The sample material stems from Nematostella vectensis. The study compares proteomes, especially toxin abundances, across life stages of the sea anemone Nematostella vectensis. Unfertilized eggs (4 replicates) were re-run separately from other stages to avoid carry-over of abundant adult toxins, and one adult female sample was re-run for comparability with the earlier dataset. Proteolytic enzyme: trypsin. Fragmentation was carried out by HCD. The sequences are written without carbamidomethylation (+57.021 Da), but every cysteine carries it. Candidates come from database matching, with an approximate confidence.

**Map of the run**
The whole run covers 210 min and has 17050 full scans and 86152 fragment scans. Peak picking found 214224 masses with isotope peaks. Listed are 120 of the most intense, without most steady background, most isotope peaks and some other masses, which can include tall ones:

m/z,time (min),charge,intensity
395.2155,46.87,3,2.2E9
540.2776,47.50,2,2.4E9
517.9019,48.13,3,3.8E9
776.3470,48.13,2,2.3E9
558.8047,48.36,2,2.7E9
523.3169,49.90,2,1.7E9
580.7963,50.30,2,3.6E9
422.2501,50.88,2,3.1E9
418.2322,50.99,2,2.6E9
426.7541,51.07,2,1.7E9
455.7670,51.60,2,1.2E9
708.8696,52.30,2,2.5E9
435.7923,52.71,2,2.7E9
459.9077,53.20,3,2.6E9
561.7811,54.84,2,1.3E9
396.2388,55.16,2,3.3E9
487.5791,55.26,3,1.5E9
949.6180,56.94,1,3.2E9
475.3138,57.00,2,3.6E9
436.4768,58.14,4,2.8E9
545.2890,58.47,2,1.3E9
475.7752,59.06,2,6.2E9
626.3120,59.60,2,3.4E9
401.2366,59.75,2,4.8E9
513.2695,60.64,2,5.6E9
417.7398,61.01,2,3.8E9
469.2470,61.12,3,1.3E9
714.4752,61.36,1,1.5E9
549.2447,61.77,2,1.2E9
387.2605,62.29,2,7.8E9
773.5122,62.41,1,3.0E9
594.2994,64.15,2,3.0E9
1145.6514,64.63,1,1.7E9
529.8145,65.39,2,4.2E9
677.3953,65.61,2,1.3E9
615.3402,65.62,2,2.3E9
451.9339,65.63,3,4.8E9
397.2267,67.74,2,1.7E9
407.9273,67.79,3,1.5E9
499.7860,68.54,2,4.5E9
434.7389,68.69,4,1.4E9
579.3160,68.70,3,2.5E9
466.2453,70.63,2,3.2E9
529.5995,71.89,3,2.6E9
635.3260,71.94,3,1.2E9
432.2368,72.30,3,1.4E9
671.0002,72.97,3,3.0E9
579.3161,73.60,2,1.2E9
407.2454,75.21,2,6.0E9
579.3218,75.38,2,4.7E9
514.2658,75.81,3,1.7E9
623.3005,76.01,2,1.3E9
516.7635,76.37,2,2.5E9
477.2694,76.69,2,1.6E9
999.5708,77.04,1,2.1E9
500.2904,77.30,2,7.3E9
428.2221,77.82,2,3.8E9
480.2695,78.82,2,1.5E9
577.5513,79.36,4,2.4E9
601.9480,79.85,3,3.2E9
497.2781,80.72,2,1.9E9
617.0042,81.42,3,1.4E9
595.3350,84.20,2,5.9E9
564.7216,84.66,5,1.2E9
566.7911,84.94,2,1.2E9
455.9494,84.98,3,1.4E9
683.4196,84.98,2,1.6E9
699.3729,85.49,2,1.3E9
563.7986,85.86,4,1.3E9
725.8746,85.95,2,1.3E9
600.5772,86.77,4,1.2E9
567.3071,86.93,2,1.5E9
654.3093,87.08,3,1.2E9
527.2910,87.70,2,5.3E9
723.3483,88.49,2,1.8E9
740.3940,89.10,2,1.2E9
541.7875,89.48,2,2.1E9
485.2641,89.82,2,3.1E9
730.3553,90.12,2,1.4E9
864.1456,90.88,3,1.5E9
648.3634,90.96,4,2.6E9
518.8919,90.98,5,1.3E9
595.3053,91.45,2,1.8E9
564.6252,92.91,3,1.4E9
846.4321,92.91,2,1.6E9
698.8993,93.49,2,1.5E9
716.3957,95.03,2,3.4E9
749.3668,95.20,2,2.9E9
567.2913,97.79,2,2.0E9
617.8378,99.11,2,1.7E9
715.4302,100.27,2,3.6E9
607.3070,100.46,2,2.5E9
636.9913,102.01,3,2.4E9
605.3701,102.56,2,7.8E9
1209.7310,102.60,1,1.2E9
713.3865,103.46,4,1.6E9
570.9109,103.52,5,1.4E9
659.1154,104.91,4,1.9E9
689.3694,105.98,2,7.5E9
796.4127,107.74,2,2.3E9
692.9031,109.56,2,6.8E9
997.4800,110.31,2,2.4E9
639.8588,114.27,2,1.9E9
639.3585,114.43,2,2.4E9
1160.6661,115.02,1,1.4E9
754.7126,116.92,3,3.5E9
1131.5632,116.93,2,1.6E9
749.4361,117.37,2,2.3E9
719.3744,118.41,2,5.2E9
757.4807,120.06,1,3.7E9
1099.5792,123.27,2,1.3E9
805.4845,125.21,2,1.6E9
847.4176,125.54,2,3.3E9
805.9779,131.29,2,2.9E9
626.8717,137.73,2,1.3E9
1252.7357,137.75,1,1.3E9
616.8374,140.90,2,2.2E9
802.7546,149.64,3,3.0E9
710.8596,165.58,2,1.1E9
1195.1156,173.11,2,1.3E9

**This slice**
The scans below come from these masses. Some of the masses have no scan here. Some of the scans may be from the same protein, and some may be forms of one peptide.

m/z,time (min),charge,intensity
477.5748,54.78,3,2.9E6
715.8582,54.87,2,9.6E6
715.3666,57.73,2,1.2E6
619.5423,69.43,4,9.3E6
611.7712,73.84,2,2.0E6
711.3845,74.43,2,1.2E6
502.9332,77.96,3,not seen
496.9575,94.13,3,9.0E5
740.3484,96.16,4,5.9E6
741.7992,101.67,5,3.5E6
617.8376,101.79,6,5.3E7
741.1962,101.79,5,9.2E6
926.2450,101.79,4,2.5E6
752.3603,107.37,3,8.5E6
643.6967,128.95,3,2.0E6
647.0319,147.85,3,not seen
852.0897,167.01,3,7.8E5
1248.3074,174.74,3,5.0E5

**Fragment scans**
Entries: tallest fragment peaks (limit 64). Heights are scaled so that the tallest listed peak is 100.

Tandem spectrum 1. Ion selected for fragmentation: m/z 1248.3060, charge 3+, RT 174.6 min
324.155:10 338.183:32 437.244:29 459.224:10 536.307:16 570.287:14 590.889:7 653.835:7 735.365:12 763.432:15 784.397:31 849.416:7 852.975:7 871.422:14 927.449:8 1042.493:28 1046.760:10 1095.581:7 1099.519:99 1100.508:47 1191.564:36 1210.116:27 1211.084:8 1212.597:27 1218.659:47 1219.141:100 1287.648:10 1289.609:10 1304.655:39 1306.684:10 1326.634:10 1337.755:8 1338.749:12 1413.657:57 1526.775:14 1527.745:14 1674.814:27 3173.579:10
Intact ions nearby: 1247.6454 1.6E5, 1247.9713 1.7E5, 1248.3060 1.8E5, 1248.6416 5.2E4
Peak identities: 338.183 y2, 437.244 y3, 784.397 y6, 871.422 y7, 1042.493 y9, 1099.519 y10, 1212.597 y11, 1326.634 y12, 1413.657 y13, 1526.775 y14, 1219.141 y22^2+, 570.287 b5, 1191.564 b10, 1304.655 b11, 1210.116 y22-18^2+, 1287.648 b11-17, 324.155 internal PPE, 459.224 internal PVFD, 536.307 internal PPELV, 735.365 internal PVFDYI
Sequence: VDIQNPVFDYIPPELVN(+0.98)LFISNIGGNSPSYVYR at M+2 (0.60) or VDIQNPVFDYIPPELVNLFISNIGGNSPSYVYR at M+3 (0.25) or none of these (0.15)
A deamidated peptide is hard to tell from a heavier isotope of the unmodified one.

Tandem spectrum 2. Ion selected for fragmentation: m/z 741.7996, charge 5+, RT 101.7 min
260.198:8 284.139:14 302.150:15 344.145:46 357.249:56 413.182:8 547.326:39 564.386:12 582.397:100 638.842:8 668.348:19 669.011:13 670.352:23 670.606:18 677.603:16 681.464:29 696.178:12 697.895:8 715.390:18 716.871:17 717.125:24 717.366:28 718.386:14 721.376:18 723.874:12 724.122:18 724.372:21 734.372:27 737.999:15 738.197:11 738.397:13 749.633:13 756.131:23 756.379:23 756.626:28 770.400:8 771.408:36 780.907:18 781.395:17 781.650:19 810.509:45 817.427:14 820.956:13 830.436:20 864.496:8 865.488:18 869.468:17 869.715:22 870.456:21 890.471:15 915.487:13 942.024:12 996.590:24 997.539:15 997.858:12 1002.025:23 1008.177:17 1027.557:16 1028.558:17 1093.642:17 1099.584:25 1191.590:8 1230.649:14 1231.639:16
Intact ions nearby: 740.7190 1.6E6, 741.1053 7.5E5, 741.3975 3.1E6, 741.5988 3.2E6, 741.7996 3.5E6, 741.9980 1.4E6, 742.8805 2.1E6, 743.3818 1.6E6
Peak identities: 260.198 y2, 357.249 y3, 582.397 y5, 681.464 y6, 810.509 y7, 996.590 y8, 1093.642 y9, 547.326 y9^2+, 697.895 y12^2+, 344.145 b3, 1231.639 b21^2+, 870.456 b22^3+, 302.150 internal PGF, 413.182 internal PWE
Sequence: DLDLKKPIYQSTCLYGHFKPGFPWEVPKPLK at M+3 (0.90)

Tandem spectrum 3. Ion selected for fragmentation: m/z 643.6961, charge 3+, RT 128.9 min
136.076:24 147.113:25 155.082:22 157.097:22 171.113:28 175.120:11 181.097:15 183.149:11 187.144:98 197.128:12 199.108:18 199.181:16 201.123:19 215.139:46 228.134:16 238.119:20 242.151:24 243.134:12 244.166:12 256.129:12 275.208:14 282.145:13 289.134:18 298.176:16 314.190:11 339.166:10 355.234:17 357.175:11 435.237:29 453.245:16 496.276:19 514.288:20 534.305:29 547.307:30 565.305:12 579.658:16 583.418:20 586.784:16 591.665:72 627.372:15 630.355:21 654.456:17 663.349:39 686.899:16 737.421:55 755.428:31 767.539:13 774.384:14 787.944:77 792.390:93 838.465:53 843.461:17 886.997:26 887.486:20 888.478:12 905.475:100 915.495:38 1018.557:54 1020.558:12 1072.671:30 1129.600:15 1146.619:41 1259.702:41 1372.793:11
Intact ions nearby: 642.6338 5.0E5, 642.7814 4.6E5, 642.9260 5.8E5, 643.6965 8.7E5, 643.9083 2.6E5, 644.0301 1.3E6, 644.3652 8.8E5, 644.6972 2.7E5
Peak identities: 147.113 y1, 275.208 y2, 435.237 y3, 534.305 y4, 663.349 y5, 792.390 y6, 905.475 y7, 453.245 y7^2+, 1018.557 y8, 1146.619 y9, 1259.702 y10, 630.355 y10^2+, 1372.793 y11, 686.899 y11^2+, 737.421 y12^2+, 787.944 y13^2+, 838.465 y14^2+, 886.997 y15^2+, 591.665 y15^3+, 157.097 b2, 774.384 y6-18, 1129.600 y9-17, 565.305 y9-17^2+, 155.082 internal GP, 171.113 internal PT-28, 181.097 internal PT-18, 187.144 internal TI-28, 197.128 internal TI-18, 199.108 internal PT, 215.139 internal TI, 238.119 internal GPT-18, 242.151 internal LQ, 243.134 internal LE, 256.129 internal GPT, 289.134 internal CK, 355.234 internal ILQ, 357.175 internal GPTT, 514.288 internal PTTTI, 627.372 internal PTTTIL
Sequence: VGPTTTILQILEEVCKK (0.99)

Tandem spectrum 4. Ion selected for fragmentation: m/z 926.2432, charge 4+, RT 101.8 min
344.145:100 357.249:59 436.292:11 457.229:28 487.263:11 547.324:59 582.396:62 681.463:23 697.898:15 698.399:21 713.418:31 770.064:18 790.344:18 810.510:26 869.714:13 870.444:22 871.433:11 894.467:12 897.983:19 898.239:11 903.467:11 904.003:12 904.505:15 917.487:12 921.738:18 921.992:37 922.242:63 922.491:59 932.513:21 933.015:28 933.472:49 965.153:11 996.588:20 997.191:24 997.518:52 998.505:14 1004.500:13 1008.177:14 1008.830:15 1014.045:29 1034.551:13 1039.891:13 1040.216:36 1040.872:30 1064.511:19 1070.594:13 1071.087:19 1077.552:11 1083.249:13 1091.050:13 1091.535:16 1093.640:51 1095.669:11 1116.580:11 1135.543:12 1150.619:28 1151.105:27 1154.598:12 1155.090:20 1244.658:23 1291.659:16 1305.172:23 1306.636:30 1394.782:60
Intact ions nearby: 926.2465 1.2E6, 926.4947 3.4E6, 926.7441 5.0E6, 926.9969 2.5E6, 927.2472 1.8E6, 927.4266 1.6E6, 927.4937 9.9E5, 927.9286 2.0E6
Peak identities: 357.249 y3, 582.396 y5, 681.463 y6, 810.510 y7, 996.588 y8, 1093.640 y9, 547.324 y9^2+, 1394.782 y12, 697.898 y12^2+, 904.003 y15^2+, 932.513 y16^2+, 1014.045 y17^2+, 1070.594 y18^2+, 1150.619 y19^2+, 1244.658 y21^2+, 997.191 y25^3+, 1039.891 y26^3+, 344.145 b3, 457.229 b4, 713.418 b6, 1154.598 b19^2+, 770.064 b19^3+, 1305.172 b22^2+, 870.444 b22^3+, 1040.872 b26^3+, 921.738 precursor-18^4+, 921.992 precursor-17^4+, 436.292 internal PKPL, 698.399 y12^2+ M+1, 904.505 y15^2+ M+1, 922.242 precursor-17^4+ M+1, 922.491 precursor-17^4+ M+2, 933.015 y16^2+ M+1, 997.518 y25^3+ M+1, 1040.216 y26^3+ M+1, 1071.087 y18^2+ M+1, 1155.090 b19^2+ M+1
Sequence: DLDLKKPIYQSTCLYGHFKPGFPWEVPKPLK (0.99)

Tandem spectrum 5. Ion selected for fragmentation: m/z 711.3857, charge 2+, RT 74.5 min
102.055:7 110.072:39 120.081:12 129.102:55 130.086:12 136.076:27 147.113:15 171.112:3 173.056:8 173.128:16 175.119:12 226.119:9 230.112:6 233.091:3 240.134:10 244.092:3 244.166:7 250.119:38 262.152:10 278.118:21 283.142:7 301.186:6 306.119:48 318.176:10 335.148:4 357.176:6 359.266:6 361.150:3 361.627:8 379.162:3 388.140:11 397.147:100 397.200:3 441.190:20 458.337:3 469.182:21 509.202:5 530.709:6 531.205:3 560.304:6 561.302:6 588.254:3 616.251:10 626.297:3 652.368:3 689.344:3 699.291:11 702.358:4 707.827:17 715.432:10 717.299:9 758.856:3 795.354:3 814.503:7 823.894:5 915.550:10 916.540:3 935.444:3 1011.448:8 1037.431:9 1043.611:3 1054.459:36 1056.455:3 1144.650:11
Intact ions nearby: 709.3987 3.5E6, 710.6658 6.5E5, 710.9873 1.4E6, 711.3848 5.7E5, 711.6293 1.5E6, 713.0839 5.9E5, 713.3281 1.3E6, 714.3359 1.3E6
Peak identities: 147.113 y1, 359.266 y3, 458.337 y4, 715.432 y7, 814.503 y8, 915.550 y9, 1043.611 y10, 1144.650 y11, 278.118 b2, 379.162 b3, 129.102 y1-18, 130.086 y1-17, 361.150 b3-18, 250.119 a2, 357.176 internal VGAE, 102.055 immonium E, 136.076 immonium Y
Sequence: NYTQTVGAEVLVK (0.99)

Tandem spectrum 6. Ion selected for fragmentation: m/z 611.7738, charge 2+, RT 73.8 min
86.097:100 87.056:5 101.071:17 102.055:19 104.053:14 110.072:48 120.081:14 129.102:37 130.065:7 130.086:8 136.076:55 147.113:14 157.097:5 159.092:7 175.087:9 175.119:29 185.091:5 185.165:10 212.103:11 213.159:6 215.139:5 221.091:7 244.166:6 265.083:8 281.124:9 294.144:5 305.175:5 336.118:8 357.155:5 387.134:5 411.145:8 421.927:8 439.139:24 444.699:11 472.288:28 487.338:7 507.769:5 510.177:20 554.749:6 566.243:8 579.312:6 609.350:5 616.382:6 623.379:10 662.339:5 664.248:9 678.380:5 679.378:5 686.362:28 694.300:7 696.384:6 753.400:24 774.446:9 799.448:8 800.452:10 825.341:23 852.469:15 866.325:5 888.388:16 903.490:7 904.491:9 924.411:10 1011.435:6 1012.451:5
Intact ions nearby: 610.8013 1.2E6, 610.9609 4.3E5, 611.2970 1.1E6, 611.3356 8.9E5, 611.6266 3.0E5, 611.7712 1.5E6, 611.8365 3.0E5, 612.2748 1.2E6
Peak identities: 175.119 y1, 566.243 y4, 694.300 y5, 825.341 y6, 924.411 y7, 1011.435 y8, 554.749 y9^2+, 212.103 b2, 281.124 b3-18, 87.056 a1, 101.071 immonium Q, 102.055 immonium E, 104.053 immonium M
Sequence: NPSVMQEMMR (0.99)

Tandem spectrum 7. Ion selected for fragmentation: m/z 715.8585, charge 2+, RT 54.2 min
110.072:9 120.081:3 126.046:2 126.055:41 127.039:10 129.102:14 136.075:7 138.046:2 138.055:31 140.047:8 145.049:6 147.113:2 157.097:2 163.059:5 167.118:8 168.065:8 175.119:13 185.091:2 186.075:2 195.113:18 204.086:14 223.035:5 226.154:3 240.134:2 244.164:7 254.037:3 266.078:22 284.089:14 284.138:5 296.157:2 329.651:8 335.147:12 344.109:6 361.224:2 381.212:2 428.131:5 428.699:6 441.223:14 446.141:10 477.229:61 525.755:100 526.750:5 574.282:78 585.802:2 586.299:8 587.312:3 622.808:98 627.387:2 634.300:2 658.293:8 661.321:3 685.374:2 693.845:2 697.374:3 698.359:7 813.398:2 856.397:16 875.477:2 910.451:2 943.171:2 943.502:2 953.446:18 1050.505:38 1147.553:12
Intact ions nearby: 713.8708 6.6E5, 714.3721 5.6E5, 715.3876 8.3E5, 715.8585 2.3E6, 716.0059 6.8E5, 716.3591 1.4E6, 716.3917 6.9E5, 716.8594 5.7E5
Peak identities: 175.119 y1, 335.147 y2, 658.293 y5, 856.397 y7, 428.699 y7^2+, 953.446 y8, 477.229 y8^2+, 1050.505 y9, 525.755 y9^2+, 1147.553 y10, 574.282 y10^2+, 622.808 y11^2+, 381.212 b4, 157.097 internal SP-28, 167.118 internal PP-28, 185.091 internal SP, 195.113 internal PP
Sequence: VSPPPPPTPPECR (0.99)

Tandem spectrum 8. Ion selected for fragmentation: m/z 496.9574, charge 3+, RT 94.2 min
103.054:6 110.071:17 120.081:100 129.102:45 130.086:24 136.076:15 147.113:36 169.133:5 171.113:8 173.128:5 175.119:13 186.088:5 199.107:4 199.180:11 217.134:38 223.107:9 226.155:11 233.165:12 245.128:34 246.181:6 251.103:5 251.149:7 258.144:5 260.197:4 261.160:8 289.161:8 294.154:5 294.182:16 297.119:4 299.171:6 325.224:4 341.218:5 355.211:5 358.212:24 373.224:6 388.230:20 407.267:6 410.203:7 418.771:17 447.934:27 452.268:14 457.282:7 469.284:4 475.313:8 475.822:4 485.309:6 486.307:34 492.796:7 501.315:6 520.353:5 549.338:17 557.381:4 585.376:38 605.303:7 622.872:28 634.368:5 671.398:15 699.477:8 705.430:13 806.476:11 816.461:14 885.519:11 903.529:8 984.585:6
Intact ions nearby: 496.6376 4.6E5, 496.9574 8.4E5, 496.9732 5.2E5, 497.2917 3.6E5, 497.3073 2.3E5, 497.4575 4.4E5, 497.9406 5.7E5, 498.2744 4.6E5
Peak identities: 147.113 y1, 485.309 y4, 984.585 y8, 492.796 y8^2+, 549.338 y9^2+, 622.872 y10^2+, 671.398 y11^2+, 447.934 y11^3+, 245.128 b2, 129.102 y1-18, 130.086 y1-17, 258.144 y2-17, 217.134 a2, 358.212 internal PFL, 120.081 immonium F
Sequence: FPFLTIREPLQK (0.99)

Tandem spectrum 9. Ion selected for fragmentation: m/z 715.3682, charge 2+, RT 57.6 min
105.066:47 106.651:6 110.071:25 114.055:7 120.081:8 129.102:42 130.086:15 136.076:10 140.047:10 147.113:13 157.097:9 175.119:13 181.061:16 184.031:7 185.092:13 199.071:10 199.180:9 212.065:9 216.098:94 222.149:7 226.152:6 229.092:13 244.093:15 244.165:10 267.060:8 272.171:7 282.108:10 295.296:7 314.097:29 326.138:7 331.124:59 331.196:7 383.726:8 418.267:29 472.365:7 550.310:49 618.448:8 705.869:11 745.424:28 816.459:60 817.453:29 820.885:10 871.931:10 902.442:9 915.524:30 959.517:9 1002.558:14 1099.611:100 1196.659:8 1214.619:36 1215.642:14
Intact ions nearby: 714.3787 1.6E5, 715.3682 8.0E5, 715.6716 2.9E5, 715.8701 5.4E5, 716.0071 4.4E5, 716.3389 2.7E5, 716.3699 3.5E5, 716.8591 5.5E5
Peak identities: 147.113 y1, 418.267 y4, 745.424 y7, 816.459 y8, 915.524 y9, 1002.558 y10, 1099.611 y11, 550.310 y11^2+, 216.098 b2, 331.124 b3, 129.102 y1-18, 130.086 y1-17, 199.071 b2-17, 314.097 b3-17, 157.097 internal PS-28, 185.092 internal PS, 229.092 internal NN, 244.093 internal QD
Sequence: SQDPSVANNVSALK (0.99)

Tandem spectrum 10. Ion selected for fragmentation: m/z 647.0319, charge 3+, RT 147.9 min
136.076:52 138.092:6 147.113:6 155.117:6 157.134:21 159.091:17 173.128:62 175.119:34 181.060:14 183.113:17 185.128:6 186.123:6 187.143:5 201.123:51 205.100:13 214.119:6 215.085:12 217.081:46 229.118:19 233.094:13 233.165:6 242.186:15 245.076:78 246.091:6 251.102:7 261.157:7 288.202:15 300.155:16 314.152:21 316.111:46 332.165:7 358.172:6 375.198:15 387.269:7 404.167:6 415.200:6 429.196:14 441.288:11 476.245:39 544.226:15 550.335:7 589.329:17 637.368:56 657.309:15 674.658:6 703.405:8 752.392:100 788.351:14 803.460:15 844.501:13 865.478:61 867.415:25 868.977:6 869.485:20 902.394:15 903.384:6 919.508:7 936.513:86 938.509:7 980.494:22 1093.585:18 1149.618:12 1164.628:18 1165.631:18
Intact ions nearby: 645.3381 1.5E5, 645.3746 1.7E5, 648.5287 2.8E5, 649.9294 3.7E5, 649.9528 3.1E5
Peak identities: no ion series assigned
Sequence: no peptide assigned

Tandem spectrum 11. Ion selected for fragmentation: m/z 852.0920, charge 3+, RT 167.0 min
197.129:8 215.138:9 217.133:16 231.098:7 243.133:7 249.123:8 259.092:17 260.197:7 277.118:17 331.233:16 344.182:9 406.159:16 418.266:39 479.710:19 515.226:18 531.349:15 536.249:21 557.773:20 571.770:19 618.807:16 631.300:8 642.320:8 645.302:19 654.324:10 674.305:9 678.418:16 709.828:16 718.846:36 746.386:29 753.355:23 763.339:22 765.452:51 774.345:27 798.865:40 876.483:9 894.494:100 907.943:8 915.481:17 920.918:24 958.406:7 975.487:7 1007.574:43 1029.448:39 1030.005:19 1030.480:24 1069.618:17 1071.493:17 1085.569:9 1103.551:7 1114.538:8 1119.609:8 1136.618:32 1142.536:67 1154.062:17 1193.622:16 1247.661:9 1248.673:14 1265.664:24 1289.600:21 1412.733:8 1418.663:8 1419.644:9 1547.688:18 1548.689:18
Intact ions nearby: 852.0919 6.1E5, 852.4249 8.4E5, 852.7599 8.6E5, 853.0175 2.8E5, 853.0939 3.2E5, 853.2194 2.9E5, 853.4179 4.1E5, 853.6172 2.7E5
Peak identities: 260.197 y2, 331.233 y3, 418.266 y4, 531.349 y5, 678.418 y6, 765.452 y7, 894.494 y8, 1007.574 y9, 1136.618 y10, 1265.664 y11, 1412.733 y12, 642.320 b6, 1029.448 b9, 515.226 b9^2+, 1142.536 b10, 571.770 b10^2+, 1289.600 b11, 645.302 b11^2+, 709.828 b12^2+, 1547.688 b13, 774.345 b13^2+, 876.483 y8-18, 1247.661 y11-18, 753.355 b7-18, 1114.538 a10, 215.138 internal EL-28, 231.098 internal EE-28, 243.133 internal EL, 249.123 internal FE-28, 259.092 internal EE, 277.118 internal FE, 406.159 internal FEE, 1548.689 b13 M+1
Sequence: APTDTREEELFEEIESFISALK (0.99)

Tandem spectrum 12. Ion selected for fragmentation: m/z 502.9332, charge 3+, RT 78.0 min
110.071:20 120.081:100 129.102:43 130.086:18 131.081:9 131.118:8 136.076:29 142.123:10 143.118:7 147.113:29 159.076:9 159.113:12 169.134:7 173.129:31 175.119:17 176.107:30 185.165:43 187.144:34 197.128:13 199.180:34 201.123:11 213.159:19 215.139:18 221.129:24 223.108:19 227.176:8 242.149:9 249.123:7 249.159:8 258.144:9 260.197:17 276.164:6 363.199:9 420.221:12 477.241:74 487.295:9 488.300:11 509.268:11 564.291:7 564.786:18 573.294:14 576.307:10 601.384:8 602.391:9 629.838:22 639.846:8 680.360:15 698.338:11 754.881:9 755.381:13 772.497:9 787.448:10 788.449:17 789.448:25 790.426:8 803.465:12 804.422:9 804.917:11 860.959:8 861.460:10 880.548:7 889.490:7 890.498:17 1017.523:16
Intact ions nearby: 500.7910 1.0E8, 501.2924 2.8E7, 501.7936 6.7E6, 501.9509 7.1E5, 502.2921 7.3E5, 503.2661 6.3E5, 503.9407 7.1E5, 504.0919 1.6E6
Peak identities: 147.113 y1, 1017.523 y8, 509.268 y8^2+, 573.294 y9^2+, 629.838 y10^2+, 680.360 y11^2+, 249.123 b2, 129.102 y1-18, 130.086 y1-17, 258.144 y2-18, 564.291 y9-18^2+, 564.786 y9-17^2+, 221.129 a2, 110.071 immonium H, 120.081 immonium F
Sequence: FTLQGFFRPHEK (0.90)

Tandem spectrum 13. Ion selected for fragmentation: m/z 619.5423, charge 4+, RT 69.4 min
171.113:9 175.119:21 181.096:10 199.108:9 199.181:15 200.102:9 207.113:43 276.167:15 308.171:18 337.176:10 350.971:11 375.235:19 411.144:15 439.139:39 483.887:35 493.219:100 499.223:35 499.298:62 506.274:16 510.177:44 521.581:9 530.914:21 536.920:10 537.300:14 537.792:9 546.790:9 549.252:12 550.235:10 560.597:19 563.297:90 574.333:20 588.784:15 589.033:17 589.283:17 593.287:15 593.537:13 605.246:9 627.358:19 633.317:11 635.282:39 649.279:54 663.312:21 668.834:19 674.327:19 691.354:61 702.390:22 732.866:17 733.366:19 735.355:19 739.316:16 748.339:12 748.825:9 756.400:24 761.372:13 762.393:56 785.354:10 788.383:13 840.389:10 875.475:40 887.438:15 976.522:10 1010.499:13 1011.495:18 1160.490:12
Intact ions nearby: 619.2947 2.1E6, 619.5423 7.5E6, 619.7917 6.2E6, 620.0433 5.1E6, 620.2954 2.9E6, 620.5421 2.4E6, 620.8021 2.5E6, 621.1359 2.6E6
Peak identities: no ion series assigned
Sequence: unknown

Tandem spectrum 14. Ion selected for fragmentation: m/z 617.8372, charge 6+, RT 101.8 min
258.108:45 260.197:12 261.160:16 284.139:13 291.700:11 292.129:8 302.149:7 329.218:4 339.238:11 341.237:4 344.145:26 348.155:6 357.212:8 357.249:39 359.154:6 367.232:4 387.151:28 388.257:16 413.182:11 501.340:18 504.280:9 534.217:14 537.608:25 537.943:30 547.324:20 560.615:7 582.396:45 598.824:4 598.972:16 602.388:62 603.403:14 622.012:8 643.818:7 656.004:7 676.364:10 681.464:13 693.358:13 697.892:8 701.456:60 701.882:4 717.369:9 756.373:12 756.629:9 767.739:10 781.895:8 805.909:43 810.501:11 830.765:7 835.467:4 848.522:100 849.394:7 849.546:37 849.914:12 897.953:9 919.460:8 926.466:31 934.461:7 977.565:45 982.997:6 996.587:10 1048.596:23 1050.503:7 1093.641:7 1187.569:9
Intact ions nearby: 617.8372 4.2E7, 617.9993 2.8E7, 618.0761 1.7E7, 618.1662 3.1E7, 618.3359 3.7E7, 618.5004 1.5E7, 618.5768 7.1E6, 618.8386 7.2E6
The same neutral mass as scan 4, at another charge and at about the same time. The peaks in common include scan 4's y3, y5, y6, y7, y8, y9, y9^2+ and y12^2+.
Peak identities: 260.197 y2, 357.249 y3, 582.396 y5, 291.700 y5^2+, 681.464 y6, 341.237 y6^2+, 810.501 y7, 996.587 y8, 1093.641 y9, 547.324 y9^2+, 697.892 y12^2+, 835.467 y14^2+, 622.012 y16^3+, 676.364 y17^3+, 344.145 b3, 357.212 b6^2+, 701.882 b12^2+, 781.895 b13^2+, 339.238 y3-18, 693.358 b12-17^2+, 302.149 internal PGF, 413.182 internal PWE
Sequence: DLDLKKPIYQSTCLYGHFKPGFPWEVPKPLK (0.90)

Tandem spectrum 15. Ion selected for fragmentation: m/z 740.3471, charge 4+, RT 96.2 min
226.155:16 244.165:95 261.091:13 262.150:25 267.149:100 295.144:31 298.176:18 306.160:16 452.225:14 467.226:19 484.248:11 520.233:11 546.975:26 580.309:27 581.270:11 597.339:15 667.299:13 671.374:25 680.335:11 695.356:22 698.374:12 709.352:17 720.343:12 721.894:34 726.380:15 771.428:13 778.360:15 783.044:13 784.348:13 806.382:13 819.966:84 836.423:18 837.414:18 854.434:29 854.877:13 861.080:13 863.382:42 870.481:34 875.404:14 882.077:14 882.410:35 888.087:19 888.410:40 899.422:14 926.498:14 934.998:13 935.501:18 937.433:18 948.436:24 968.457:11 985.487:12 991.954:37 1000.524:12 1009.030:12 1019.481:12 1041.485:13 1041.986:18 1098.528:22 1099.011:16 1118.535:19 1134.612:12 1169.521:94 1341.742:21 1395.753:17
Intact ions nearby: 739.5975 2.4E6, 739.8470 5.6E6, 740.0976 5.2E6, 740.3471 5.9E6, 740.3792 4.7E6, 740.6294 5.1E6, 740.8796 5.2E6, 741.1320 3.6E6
Peak identities: 262.150 y2, 520.233 y4, 667.299 y5, 1169.521 y9, 784.348 y12^2+, 863.382 y14^2+, 948.436 y16^2+, 991.954 y17^2+, 1041.485 y18^2+, 778.360 y20^3+, 888.087 y23^3+, 295.144 b2, 875.404 b7, 1118.535 b10, 854.877 y14-17^2+, 267.149 a2, 452.225 internal VTHN, 467.226 internal EVTH, 1041.986 y18^2+ M+1
Sequence: FFEVTHNVSGLSAFNHPNQYFEESR at M+2 (0.99)

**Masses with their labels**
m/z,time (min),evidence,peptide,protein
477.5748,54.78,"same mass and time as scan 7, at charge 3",VSPPPPPTPPECR,UMOD/GP2/OIT3-like D8C domain-containing protein (A7RPI5)
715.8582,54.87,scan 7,VSPPPPPTPPECR,UMOD/GP2/OIT3-like D8C domain-containing protein (A7RPI5)
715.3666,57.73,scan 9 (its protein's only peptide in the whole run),SQDPSVANNVSALK,Tetratricopeptide repeat protein 27 (A7RP58) (rests on one peptide)
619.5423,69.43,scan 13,not assigned,-
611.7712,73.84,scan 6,NPSVMQEMMR,Ubiquitin-like domain-containing protein (A7SUC7)
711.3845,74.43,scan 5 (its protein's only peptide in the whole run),NYTQTVGAEVLVK,Intraflagellar transport protein 27 homolog (A7SH53) (rests on one peptide)
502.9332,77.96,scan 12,FTLQGFFRPHEK,UBX domain-containing protein (A7RUJ0)
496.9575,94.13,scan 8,FPFLTIREPLQK,FAM124 domain-containing protein (A7SDN5)
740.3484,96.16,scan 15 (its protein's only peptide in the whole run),FFEVTHNVSGLSAFNHPNQYFEESR at M+2,DNA primase large subunit (A7RM38) (rests on one peptide)
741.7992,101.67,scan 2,DLDLKKPIYQSTCLYGHFKPGFPWEVPKPLK at M+3,S-adenosylmethionine synthase (A7SEP6)
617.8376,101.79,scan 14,DLDLKKPIYQSTCLYGHFKPGFPWEVPKPLK,S-adenosylmethionine synthase (A7SEP6)
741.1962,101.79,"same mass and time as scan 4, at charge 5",DLDLKKPIYQSTCLYGHFKPGFPWEVPKPLK,S-adenosylmethionine synthase (A7SEP6)
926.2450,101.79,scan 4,DLDLKKPIYQSTCLYGHFKPGFPWEVPKPLK,S-adenosylmethionine synthase (A7SEP6)
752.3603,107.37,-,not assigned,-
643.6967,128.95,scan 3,VGPTTTILQILEEVCKK,UBX domain-containing protein (A7RUJ0)
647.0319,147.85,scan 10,not assigned,-
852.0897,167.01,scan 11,APTDTREEELFEEIESFISALK,Translation initiation factor eIF2B subunit beta (A7RTR4)
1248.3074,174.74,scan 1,VDIQNPVFDYIPPELVN(+0.98)LFISNIGGNSPSYVYR at M+2 (uncertain),Translation initiation factor eIF2B subunit beta (A7RTR4)

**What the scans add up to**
- Scans 1 and 11: 2 peptides of Translation initiation factor eIF2B subunit beta (NEMVEDRAFT_v1g240614, A7RTR4). These scans cover residues 2-23 and 309-341 of its 354 residues.
- Scans 3 and 12: 2 peptides of UBX domain-containing protein (NEMVEDRAFT_v1g236653, A7RUJ0). These scans cover residues 21-37 and 423-434 of its 575 residues.